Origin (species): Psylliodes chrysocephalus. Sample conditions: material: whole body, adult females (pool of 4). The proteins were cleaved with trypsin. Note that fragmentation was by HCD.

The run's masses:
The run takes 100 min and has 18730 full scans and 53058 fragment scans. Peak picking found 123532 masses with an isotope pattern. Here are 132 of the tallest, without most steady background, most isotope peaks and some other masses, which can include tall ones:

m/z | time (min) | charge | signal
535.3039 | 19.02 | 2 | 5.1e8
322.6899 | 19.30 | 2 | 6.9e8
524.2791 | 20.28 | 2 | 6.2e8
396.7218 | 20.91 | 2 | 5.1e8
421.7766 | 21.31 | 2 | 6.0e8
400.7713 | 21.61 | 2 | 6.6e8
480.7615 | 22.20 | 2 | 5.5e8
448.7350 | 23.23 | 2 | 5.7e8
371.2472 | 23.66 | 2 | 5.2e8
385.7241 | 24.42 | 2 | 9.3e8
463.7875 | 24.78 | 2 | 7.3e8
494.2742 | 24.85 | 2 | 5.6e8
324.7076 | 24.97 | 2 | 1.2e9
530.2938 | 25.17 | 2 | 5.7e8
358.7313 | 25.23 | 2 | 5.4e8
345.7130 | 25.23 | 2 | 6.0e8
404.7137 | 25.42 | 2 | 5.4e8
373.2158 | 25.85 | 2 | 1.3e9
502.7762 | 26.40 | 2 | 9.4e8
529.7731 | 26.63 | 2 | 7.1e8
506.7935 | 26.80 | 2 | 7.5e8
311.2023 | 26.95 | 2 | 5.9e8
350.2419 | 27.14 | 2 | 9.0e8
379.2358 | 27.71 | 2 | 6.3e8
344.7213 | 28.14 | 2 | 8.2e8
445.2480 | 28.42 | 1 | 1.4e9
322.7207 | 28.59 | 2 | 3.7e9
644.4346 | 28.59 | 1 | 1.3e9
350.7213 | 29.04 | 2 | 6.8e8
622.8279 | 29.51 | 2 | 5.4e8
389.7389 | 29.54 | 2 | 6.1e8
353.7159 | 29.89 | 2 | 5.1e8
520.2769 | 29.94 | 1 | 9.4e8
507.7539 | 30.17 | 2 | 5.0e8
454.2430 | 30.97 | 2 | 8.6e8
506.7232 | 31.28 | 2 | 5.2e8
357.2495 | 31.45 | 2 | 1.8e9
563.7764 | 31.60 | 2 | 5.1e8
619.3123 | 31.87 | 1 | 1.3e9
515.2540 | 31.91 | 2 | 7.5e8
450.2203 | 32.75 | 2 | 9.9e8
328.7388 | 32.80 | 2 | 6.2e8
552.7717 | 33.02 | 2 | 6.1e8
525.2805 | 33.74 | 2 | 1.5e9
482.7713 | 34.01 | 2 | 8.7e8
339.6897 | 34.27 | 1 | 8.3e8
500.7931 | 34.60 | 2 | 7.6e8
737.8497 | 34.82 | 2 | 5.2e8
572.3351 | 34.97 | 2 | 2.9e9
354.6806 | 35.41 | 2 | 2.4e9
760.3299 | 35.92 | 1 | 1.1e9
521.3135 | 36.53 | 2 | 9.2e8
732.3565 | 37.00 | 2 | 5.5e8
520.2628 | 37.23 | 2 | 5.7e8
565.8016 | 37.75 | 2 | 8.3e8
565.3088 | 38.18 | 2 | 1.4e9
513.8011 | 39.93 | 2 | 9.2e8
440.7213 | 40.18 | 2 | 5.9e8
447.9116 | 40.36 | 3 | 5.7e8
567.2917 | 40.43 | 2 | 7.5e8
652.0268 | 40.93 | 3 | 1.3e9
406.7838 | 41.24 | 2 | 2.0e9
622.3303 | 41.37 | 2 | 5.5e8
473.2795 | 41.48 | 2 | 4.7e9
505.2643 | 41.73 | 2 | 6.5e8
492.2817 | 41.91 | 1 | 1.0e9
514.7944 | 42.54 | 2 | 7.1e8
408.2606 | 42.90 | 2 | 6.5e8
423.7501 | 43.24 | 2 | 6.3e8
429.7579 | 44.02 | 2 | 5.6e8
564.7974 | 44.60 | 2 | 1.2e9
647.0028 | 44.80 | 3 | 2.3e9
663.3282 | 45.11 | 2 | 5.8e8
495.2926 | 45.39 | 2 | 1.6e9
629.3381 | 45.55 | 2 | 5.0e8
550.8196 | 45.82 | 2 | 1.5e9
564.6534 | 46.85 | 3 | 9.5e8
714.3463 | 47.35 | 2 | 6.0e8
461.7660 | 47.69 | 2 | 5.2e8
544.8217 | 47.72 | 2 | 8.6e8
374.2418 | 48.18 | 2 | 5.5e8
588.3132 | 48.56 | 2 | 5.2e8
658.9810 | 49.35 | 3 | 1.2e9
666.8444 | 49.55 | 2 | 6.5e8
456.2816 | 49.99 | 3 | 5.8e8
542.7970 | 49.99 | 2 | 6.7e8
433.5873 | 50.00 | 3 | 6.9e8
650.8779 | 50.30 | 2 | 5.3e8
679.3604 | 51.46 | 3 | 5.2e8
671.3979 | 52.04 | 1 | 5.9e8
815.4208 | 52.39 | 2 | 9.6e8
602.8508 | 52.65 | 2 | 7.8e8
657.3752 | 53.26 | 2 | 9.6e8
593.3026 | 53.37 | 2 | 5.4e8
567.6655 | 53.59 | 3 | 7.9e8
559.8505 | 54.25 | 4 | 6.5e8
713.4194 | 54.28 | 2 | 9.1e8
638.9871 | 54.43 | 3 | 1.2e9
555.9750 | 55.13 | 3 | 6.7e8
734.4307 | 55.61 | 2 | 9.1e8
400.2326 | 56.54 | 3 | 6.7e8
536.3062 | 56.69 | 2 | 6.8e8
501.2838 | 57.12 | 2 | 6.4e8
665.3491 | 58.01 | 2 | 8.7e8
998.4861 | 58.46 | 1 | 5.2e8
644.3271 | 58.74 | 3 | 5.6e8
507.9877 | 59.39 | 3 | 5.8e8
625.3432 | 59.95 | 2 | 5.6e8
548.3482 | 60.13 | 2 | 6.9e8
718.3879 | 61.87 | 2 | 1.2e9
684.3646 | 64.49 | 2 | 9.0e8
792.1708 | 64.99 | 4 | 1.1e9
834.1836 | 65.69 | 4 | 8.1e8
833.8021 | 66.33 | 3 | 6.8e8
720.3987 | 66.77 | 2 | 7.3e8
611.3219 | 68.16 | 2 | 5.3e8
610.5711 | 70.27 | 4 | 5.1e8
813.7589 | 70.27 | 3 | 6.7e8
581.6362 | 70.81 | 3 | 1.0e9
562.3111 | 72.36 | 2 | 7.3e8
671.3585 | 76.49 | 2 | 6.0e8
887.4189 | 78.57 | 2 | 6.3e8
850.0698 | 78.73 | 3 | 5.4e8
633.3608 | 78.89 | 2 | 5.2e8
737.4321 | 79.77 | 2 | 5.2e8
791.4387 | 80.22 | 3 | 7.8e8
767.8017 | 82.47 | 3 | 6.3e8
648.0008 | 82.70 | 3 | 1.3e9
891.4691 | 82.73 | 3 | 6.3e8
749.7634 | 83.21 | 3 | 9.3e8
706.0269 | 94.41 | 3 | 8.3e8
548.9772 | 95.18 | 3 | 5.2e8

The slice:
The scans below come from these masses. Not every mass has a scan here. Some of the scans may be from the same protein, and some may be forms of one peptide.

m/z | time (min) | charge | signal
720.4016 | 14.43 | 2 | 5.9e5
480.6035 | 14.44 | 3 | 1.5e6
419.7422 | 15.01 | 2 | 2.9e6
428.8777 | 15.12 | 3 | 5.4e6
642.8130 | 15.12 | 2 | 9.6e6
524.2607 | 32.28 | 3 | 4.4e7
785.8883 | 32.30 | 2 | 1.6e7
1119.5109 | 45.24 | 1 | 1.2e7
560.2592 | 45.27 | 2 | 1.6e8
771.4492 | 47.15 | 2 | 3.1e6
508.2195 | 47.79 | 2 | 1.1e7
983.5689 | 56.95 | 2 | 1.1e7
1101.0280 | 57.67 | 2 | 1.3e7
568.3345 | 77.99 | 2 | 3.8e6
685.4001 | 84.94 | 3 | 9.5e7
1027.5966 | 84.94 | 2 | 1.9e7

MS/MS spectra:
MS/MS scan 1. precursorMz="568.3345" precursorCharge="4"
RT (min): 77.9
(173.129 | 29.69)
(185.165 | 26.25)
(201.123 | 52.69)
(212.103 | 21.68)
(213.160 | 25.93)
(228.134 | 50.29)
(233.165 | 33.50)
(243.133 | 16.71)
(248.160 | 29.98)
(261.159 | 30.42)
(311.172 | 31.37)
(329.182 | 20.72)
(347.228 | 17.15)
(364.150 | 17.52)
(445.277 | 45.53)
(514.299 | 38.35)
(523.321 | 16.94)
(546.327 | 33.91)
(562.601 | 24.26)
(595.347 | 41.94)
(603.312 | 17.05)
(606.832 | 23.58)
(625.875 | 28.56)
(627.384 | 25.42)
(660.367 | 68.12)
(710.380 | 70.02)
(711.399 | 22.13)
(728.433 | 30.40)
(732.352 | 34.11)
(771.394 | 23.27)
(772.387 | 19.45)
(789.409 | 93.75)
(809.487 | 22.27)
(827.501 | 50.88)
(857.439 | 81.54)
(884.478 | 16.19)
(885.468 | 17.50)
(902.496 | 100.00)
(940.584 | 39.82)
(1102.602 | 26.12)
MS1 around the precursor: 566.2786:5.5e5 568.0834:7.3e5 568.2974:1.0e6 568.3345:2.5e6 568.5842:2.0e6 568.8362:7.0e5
Putative peptide: SKVQALTVIVQTVIENTGGALK as its M+1 isotope
How sure: 99%
Source protein: Fatty acid synthase (PSYICH_LOCUS15116, A0A9P0DBQ1)
Fragment assignments: 902.496 -> y9 | 789.409 -> y8 | 660.367 -> y7 | 201.123 -> int TV | 827.501 -> b8 | 228.134 -> int VQ | 445.277 -> y5 | 940.584 -> b9 | 514.299 -> b5 | 546.327 -> y6 | 311.172 -> int VQT-H2O | 728.433 -> b7 | 173.129 -> int TV-CO | 625.875 -> b12-H2O 2+ | 185.165 -> int VI-CO | 1102.602 -> y11 | 213.160 -> int VI | 627.384 -> b6 | 606.832 -> y12-H2O 2+ | 771.394 -> y8-H2O | 809.487 -> b8-H2O | 711.399 -> b7-NH3 | 329.182 -> int VQT | 772.387 -> y8-NH3 | 885.468 -> y9-NH3 | 243.133 -> int IE | 884.478 -> y9-H2O

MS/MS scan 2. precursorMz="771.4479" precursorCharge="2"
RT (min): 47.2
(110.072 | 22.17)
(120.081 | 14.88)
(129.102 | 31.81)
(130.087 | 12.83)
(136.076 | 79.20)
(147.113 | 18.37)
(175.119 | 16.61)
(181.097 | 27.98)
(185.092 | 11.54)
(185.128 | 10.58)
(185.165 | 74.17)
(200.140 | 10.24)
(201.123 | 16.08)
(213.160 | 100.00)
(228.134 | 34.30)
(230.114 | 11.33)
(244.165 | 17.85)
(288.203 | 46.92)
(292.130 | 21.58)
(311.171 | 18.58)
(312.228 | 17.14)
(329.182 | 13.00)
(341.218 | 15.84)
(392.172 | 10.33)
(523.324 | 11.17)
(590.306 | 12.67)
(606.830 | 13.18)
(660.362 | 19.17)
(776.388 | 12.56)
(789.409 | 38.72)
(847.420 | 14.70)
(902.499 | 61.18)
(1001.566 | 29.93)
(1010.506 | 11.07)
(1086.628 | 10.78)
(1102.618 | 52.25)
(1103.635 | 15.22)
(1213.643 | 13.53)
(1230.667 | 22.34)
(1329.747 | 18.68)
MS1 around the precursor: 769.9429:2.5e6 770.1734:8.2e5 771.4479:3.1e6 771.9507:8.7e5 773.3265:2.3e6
Putative peptide: VIVQTVIENTGGALK
How sure: 99%
Source protein: Fatty acid synthase (PSYICH_LOCUS15116, A0A9P0DBQ1)
Fragment assignments: 213.160 -> b2 | 185.165 -> a2 | 902.499 -> y9 | 1102.618 -> y11 | 789.409 -> y8 | 228.134 -> int VQ | 129.102 -> y1-H2O | 1001.566 -> y10 | 1230.667 -> y12 | 660.362 -> y7 | 1329.747 -> y13 | 311.171 -> int VQT-H2O | 147.113 -> y1 | 312.228 -> b3 | 201.123 -> int TV | 341.218 -> int IVQ | 1213.643 -> y12-NH3 | 606.830 -> y12-H2O 2+ | 329.182 -> int VQT | 130.087 -> y1-NH3 | 230.114 -> int QT | 523.324 -> b5-H2O | 185.128 -> int AL | 200.140 -> int VQ-CO

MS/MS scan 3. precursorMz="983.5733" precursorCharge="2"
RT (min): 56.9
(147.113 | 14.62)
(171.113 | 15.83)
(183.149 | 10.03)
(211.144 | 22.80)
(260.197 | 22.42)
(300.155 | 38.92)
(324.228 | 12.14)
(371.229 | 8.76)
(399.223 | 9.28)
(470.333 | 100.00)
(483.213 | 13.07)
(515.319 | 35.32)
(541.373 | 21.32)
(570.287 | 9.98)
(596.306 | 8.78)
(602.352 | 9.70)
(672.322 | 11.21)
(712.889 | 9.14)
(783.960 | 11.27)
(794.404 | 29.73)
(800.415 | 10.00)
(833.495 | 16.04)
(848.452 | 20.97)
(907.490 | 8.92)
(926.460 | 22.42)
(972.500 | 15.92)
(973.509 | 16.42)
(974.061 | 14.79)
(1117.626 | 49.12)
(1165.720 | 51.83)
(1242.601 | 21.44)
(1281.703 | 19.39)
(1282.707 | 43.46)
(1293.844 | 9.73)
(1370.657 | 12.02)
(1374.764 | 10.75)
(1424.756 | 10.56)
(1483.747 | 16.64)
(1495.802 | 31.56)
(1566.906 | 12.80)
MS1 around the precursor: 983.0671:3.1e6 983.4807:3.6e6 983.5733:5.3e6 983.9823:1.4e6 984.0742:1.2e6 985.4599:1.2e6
Putative peptide: VAEVGTDKPVESVLAPLIK as its M+1 isotope
How sure: 99%
Source protein: Fatty acid synthase (PSYICH_LOCUS15116, A0A9P0DBQ1)
Fragment assignments: 470.333 -> y4 | 1165.720 -> y11 | 300.155 -> b3 | 1495.802 -> b15 | 211.144 -> int PL | 260.197 -> y2 | 541.373 -> y5 | 833.495 -> y16 2+ | 171.113 -> b2 | 974.061 -> p-H2O 2+ | 147.113 -> y1 | 1566.906 -> y15 | 324.228 -> int PLI | 783.960 -> y15 2+ | 672.322 -> b7 | 1424.756 -> b14 | 183.149 -> int PL-CO | 800.415 -> b8 | 399.223 -> b4 | 712.889 -> b14 2+ | 371.229 -> a4

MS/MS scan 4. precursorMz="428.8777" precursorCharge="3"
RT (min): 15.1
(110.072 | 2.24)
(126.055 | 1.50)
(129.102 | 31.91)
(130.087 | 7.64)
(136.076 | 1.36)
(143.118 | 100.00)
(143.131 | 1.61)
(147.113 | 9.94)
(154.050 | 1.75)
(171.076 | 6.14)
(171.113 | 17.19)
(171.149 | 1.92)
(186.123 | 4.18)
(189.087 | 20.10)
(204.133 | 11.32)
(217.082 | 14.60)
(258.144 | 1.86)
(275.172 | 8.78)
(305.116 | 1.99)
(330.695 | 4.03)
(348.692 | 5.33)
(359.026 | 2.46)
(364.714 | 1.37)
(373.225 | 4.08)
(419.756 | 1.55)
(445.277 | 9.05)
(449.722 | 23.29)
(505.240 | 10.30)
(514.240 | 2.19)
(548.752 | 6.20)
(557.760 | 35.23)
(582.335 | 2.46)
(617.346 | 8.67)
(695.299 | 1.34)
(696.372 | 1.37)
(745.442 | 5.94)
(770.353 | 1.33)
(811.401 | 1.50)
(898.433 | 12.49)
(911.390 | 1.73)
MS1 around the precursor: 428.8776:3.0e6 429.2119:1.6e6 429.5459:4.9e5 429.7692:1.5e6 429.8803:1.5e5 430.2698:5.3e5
Putative peptide: GISESDNHGLAGK
How sure: 99%
Source protein: Fatty acid synthase (PSYICH_LOCUS15116, A0A9P0DBQ1)
Fragment assignments: 143.118 -> a2 | 557.760 -> y11 2+ | 129.102 -> y1-H2O | 449.722 -> y9 2+ | 189.087 -> int SE-CO | 171.113 -> b2 | 217.082 -> int SE | 898.433 -> y9 | 204.133 -> y2 | 505.240 -> y10-H2O 2+ | 147.113 -> y1 | 445.277 -> y5 | 275.172 -> y3 | 130.087 -> y1-NH3 | 548.752 -> y11-H2O 2+ | 348.692 -> y7 2+ | 186.123 -> y2-H2O | 582.335 -> y6 | 110.072 -> immonium H | 514.240 -> y10 2+ | 258.144 -> b3 | 811.401 -> y8 | 696.372 -> y7

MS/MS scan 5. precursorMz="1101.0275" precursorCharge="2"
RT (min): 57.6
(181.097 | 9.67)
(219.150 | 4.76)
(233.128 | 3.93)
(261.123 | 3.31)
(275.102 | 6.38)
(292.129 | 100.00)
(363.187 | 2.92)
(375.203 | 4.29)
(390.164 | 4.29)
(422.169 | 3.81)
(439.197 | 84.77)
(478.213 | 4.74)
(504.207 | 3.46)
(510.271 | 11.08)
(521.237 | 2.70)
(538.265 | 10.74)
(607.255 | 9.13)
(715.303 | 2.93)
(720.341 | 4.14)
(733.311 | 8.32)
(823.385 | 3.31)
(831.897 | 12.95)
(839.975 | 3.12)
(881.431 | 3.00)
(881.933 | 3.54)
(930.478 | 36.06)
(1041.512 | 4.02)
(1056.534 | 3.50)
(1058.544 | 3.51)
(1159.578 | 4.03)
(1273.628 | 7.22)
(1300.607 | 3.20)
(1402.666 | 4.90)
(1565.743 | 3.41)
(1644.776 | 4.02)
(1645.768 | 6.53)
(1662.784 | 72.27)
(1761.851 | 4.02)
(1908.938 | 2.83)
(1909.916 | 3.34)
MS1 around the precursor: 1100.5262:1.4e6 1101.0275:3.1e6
Putative peptide: YQFVPYENTQPLIEDSEK as its M+1 isotope
How sure: 99%
Source protein: Fatty acid synthase (PSYICH_LOCUS15116, A0A9P0DBQ1)
Fragment assignments: 292.129 -> b2 | 439.197 -> b3 | 1662.784 -> y14 | 930.478 -> y8 | 831.897 -> y14 2+ | 510.271 -> a4 | 538.265 -> b4 | 607.255 -> y5 | 733.311 -> int PYENTQ | 1273.628 -> y11 | 1645.768 -> y14-NH3 | 275.102 -> b2-NH3 | 1402.666 -> y12 | 478.213 -> y4 | 375.203 -> int QFV | 390.164 -> int PYE | 720.341 -> y6 | 1159.578 -> y10 | 1041.512 -> y9-NH3 | 1644.776 -> y14-H2O | 1761.851 -> y15 | 233.128 -> int PY-CO | 422.169 -> b3-NH3 | 881.933 -> y15 2+ isotope | 1058.544 -> y9 | 504.207 -> int PYEN | 1565.743 -> y13 | 261.123 -> int PY | 823.385 -> y14-NH3 2+ | 881.431 -> y15 2+ | 363.187 -> y3 | 1908.938 -> y16 | 521.237 -> b4-NH3

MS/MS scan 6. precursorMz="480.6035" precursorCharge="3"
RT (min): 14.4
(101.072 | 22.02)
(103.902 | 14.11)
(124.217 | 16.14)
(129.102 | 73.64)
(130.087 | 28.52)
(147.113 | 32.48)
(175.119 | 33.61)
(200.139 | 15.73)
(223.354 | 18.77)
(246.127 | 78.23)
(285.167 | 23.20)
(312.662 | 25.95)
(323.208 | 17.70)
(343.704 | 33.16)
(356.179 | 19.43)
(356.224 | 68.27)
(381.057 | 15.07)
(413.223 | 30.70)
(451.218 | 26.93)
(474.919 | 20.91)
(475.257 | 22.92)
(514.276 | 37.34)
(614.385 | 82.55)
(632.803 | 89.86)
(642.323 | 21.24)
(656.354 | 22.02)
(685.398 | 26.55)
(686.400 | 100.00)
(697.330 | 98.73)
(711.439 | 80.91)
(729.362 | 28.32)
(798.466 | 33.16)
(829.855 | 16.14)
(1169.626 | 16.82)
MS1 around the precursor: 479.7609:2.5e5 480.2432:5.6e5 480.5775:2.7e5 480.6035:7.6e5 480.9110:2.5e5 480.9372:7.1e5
Putative peptide: RQQTQSPPKLEK
How sure: 99%
Source protein: Fatty acid synthase (PSYICH_LOCUS15116, A0A9P0DBQ1)
Fragment assignments: 614.385 -> y5 | 711.439 -> y6 | 129.102 -> y1-H2O | 356.224 -> y6 2+ | 514.276 -> b4 | 798.466 -> y7 | 147.113 -> y1 | 413.223 -> b3 | 130.087 -> y1-NH3 | 729.362 -> b6 | 312.662 -> b5-H2O 2+ | 285.167 -> b2 | 475.257 -> p-NH3 3+ isotope | 101.072 -> immonium Q | 642.323 -> b5 | 474.919 -> p-NH3 3+ | 356.179 -> b6-H2O 2+ | 323.208 -> int PPK

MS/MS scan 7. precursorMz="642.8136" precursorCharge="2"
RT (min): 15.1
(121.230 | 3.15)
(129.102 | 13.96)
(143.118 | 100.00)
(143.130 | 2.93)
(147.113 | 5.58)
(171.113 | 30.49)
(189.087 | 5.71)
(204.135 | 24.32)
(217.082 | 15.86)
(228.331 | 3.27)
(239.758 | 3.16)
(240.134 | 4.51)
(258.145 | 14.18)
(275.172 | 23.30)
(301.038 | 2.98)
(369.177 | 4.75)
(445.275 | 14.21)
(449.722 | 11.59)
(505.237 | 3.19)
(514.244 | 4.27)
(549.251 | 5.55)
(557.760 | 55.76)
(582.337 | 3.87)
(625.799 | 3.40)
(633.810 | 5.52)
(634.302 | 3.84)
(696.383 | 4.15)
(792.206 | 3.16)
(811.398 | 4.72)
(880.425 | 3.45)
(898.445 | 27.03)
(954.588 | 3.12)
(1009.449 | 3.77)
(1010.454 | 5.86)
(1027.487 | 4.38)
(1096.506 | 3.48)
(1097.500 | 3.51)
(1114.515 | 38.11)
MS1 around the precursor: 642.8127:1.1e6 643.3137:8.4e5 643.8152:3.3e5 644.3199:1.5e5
The same neutral mass as scan 4, in a different charge state and at about the same time. The peaks in common include that scan's y5, y6, y7, y8, y9, y9 2+, y10 2+ and y11 2+.
Putative peptide: GISESDNHGLAGK
How sure: 99%
Source protein: Fatty acid synthase (PSYICH_LOCUS15116, A0A9P0DBQ1)
Fragment assignments: 143.118 -> a2 | 557.760 -> y11 2+ | 1114.515 -> y11 | 171.113 -> b2 | 898.445 -> y9 | 204.135 -> y2 | 275.172 -> y3 | 217.082 -> int SE | 445.275 -> y5 | 258.145 -> b3 | 129.102 -> y1-H2O | 449.722 -> y9 2+ | 1010.454 -> b10 | 189.087 -> int SE-CO | 147.113 -> y1 | 549.251 -> y11-NH3 2+ | 633.810 -> p-H2O 2+ | 369.177 -> b4-H2O | 811.398 -> y8 | 240.134 -> b3-H2O | 1027.487 -> y10 | 514.244 -> y10 2+ | 696.383 -> y7 | 582.337 -> y6 | 634.302 -> p-NH3 2+ | 1097.500 -> y11-NH3 | 1096.506 -> y11-H2O | 880.425 -> y9-H2O | 505.237 -> y10-H2O 2+

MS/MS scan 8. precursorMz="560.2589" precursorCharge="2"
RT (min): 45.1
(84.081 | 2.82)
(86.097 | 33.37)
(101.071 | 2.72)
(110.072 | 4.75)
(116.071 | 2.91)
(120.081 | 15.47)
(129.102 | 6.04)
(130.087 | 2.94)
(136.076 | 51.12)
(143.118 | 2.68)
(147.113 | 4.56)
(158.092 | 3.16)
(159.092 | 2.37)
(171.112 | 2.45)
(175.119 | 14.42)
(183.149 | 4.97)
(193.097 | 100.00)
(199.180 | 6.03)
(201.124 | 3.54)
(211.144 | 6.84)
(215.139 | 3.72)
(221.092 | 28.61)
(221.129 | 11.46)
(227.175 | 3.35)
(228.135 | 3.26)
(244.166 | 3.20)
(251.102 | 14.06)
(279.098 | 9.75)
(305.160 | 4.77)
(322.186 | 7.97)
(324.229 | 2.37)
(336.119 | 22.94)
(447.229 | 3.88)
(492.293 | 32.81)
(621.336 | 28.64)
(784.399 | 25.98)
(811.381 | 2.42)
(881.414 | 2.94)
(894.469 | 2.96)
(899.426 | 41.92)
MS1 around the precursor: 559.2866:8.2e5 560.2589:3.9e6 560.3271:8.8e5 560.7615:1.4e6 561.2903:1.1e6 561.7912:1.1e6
Putative peptide: GYDYEGIFR
How sure: 99%
Source protein: Fatty acid synthase (PSYICH_LOCUS15116, A0A9P0DBQ1)
Fragment assignments: 193.097 -> a2 | 136.076 -> immonium Y | 899.426 -> y7 | 86.097 -> immonium L/I | 492.293 -> y4 | 621.336 -> y5 | 221.092 -> b2 | 784.399 -> y6 | 336.119 -> b3 | 120.081 -> immonium F | 175.119 -> y1 | 251.102 -> int YD-CO | 279.098 -> int YD | 322.186 -> y2 | 305.160 -> y2-NH3 | 158.092 -> y1-NH3 | 881.414 -> y7-H2O | 143.118 -> int GI-CO | 171.112 -> int GI

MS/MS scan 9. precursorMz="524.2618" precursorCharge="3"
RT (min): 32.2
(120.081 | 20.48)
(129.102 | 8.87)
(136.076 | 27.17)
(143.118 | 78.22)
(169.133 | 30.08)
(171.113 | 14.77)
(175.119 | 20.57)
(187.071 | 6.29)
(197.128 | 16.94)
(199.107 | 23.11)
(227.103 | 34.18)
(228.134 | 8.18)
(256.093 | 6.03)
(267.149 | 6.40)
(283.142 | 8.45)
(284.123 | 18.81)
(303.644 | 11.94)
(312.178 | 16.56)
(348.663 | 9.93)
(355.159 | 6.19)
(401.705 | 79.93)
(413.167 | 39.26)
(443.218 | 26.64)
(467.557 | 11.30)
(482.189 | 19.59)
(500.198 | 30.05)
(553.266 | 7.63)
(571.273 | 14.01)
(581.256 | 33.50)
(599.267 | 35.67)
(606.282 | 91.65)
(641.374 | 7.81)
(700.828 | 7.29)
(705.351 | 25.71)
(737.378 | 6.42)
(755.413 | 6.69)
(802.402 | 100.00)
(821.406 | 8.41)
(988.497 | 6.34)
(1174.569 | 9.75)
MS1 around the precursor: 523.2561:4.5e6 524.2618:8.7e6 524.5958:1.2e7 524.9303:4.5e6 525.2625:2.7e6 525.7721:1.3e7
Putative peptide: GLPEGESVPVYMHR
How sure: 99%
Source protein: Fatty acid synthase (PSYICH_LOCUS15116, A0A9P0DBQ1)
Fragment assignments: 802.402 -> y6 | 606.282 -> y4 | 401.705 -> y6 2+ | 143.118 -> a2 | 413.167 -> int PEGE | 599.267 -> int PEGESV | 227.103 -> int PE | 169.133 -> int VP-CO | 500.198 -> int PEGES | 136.076 -> immonium Y | 443.218 -> y3 | 705.351 -> y5 | 199.107 -> int PE-CO | 175.119 -> y1 | 284.123 -> int PEG | 197.128 -> int VP | 312.178 -> y2 | 171.113 -> b2 | 303.644 -> y4 2+ | 467.557 -> y12 3+ | 1174.569 -> y10 | 700.828 -> y12 2+ | 988.497 -> y8 | 187.071 -> int EG

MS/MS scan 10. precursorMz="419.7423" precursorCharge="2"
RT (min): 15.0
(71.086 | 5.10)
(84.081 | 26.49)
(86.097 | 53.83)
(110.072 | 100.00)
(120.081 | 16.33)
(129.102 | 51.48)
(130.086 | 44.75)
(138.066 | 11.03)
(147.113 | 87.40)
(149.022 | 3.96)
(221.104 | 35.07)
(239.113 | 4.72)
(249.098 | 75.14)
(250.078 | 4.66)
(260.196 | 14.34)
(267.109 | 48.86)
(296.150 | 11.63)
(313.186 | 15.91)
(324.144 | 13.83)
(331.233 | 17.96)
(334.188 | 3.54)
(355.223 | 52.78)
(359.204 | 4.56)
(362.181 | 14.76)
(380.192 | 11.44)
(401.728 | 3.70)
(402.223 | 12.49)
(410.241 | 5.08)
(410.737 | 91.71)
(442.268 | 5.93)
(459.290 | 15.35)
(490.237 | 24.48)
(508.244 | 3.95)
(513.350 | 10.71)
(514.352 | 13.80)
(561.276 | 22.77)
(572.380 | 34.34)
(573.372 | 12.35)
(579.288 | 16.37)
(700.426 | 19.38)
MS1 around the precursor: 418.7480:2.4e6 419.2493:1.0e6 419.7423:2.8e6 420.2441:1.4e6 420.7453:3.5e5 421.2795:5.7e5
Putative peptide: EHLQAIK
How sure: 99%
Source protein: Fatty acid synthase (PSYICH_LOCUS15116, A0A9P0DBQ1)
Fragment assignments: 110.072 -> immonium H | 410.737 -> p-H2O 2+ | 147.113 -> y1 | 249.098 -> b2-H2O | 86.097 -> immonium L/I | 355.223 -> y6 2+ | 129.102 -> y1-H2O | 267.109 -> b2 | 130.086 -> y1-NH3 | 572.380 -> y5 | 84.081 -> immonium K-NH3 | 490.237 -> b4-H2O | 561.276 -> b5-H2O | 331.233 -> y3 | 579.288 -> b5 | 313.186 -> int LQA | 459.290 -> y4 | 362.181 -> b3-H2O | 260.196 -> y2 | 380.192 -> b3 | 442.268 -> y4-NH3 | 239.113 -> a2 | 508.244 -> b4

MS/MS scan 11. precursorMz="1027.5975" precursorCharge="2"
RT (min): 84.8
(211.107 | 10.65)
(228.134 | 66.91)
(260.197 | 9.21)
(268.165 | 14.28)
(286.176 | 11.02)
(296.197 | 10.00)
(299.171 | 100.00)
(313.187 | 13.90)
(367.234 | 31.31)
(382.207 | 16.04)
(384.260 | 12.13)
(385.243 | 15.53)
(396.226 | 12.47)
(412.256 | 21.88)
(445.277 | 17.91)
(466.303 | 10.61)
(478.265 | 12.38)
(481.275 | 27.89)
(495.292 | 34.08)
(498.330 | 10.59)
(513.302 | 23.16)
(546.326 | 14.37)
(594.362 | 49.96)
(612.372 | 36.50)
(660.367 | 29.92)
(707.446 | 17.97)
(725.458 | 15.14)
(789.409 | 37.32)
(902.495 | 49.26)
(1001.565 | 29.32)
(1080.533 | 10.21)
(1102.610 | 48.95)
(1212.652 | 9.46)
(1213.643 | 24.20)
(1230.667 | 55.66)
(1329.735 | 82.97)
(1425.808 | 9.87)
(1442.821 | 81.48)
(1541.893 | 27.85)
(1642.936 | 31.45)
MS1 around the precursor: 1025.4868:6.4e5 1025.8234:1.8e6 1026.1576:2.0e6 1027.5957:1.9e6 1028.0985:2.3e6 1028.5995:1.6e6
Compared with scan 2, the neutral mass is about 512.30 Da heavier. Recurring here: scan 2's y7, y8, y9, y10, y11, y12 and y13. Moved by the same mass: scan 2's b2 to 725.458 (b7 here).
Putative peptide: VQALTVIVQTVIENTGGALK
How sure: 99%
Source protein: Fatty acid synthase (PSYICH_LOCUS15116, A0A9P0DBQ1)
Fragment assignments: 299.171 -> b3 | 1329.735 -> y13 | 1442.821 -> y14 | 228.134 -> b2 | 1230.667 -> y12 | 594.362 -> b6-H2O | 902.495 -> y9 | 1102.610 -> y11 | 789.409 -> y8 | 612.372 -> b6 | 495.292 -> b5-H2O | 1642.936 -> y16 | 660.367 -> y7 | 1001.565 -> y10 | 1541.893 -> y15 | 1213.643 -> y12-NH3 | 513.302 -> b5 | 412.256 -> b4 | 707.446 -> b7-H2O | 445.277 -> y5 | 385.243 -> int ALTV | 725.458 -> b7 | 546.326 -> y6 | 268.165 -> int ALT-H2O | 313.187 -> int QAL | 384.260 -> a4 | 286.176 -> int ALT | 211.107 -> b2-NH3 | 1425.808 -> y14-NH3 | 1212.652 -> y12-H2O | 260.197 -> y2

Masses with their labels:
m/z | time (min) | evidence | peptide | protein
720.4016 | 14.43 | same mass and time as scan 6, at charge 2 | RQQTQSPPKLEK | Fatty acid synthase (A0A9P0DBQ1)
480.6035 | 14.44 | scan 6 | RQQTQSPPKLEK | Fatty acid synthase (A0A9P0DBQ1)
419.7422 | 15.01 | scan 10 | EHLQAIK | Fatty acid synthase (A0A9P0DBQ1)
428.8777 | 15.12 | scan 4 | GISESDNHGLAGK | Fatty acid synthase (A0A9P0DBQ1)
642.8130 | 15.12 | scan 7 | GISESDNHGLAGK | Fatty acid synthase (A0A9P0DBQ1)
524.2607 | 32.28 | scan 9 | GLPEGESVPVYMHR | Fatty acid synthase (A0A9P0DBQ1)
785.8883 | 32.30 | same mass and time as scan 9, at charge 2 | GLPEGESVPVYMHR | Fatty acid synthase (A0A9P0DBQ1)
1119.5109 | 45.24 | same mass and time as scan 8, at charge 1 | GYDYEGIFR | Fatty acid synthase (A0A9P0DBQ1)
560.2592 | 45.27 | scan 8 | GYDYEGIFR | Fatty acid synthase (A0A9P0DBQ1)
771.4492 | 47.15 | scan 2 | VIVQTVIENTGGALK | Fatty acid synthase (A0A9P0DBQ1)
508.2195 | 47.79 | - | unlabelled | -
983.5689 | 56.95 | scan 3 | VAEVGTDKPVESVLAPLIK as its M+1 isotope | Fatty acid synthase (A0A9P0DBQ1)
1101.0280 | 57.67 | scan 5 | YQFVPYENTQPLIEDSEK as its M+1 isotope | Fatty acid synthase (A0A9P0DBQ1)
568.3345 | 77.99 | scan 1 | SKVQALTVIVQTVIENTGGALK as its M+1 isotope | Fatty acid synthase (A0A9P0DBQ1)
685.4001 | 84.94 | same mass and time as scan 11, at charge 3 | VQALTVIVQTVIENTGGALK | Fatty acid synthase (A0A9P0DBQ1)
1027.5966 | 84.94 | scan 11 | VQALTVIVQTVIENTGGALK | Fatty acid synthase (A0A9P0DBQ1)

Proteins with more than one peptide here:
- Scans 1, 2, 3, 4, 5, 6, 7, 8, 9, 10 and 11: 10 peptides of Fatty acid synthase (PSYICH_LOCUS15116, A0A9P0DBQ1). These scans cover residues 1008-1029, 1071-1091, 1114-1165 and 1168-1186 of its 2380 residues.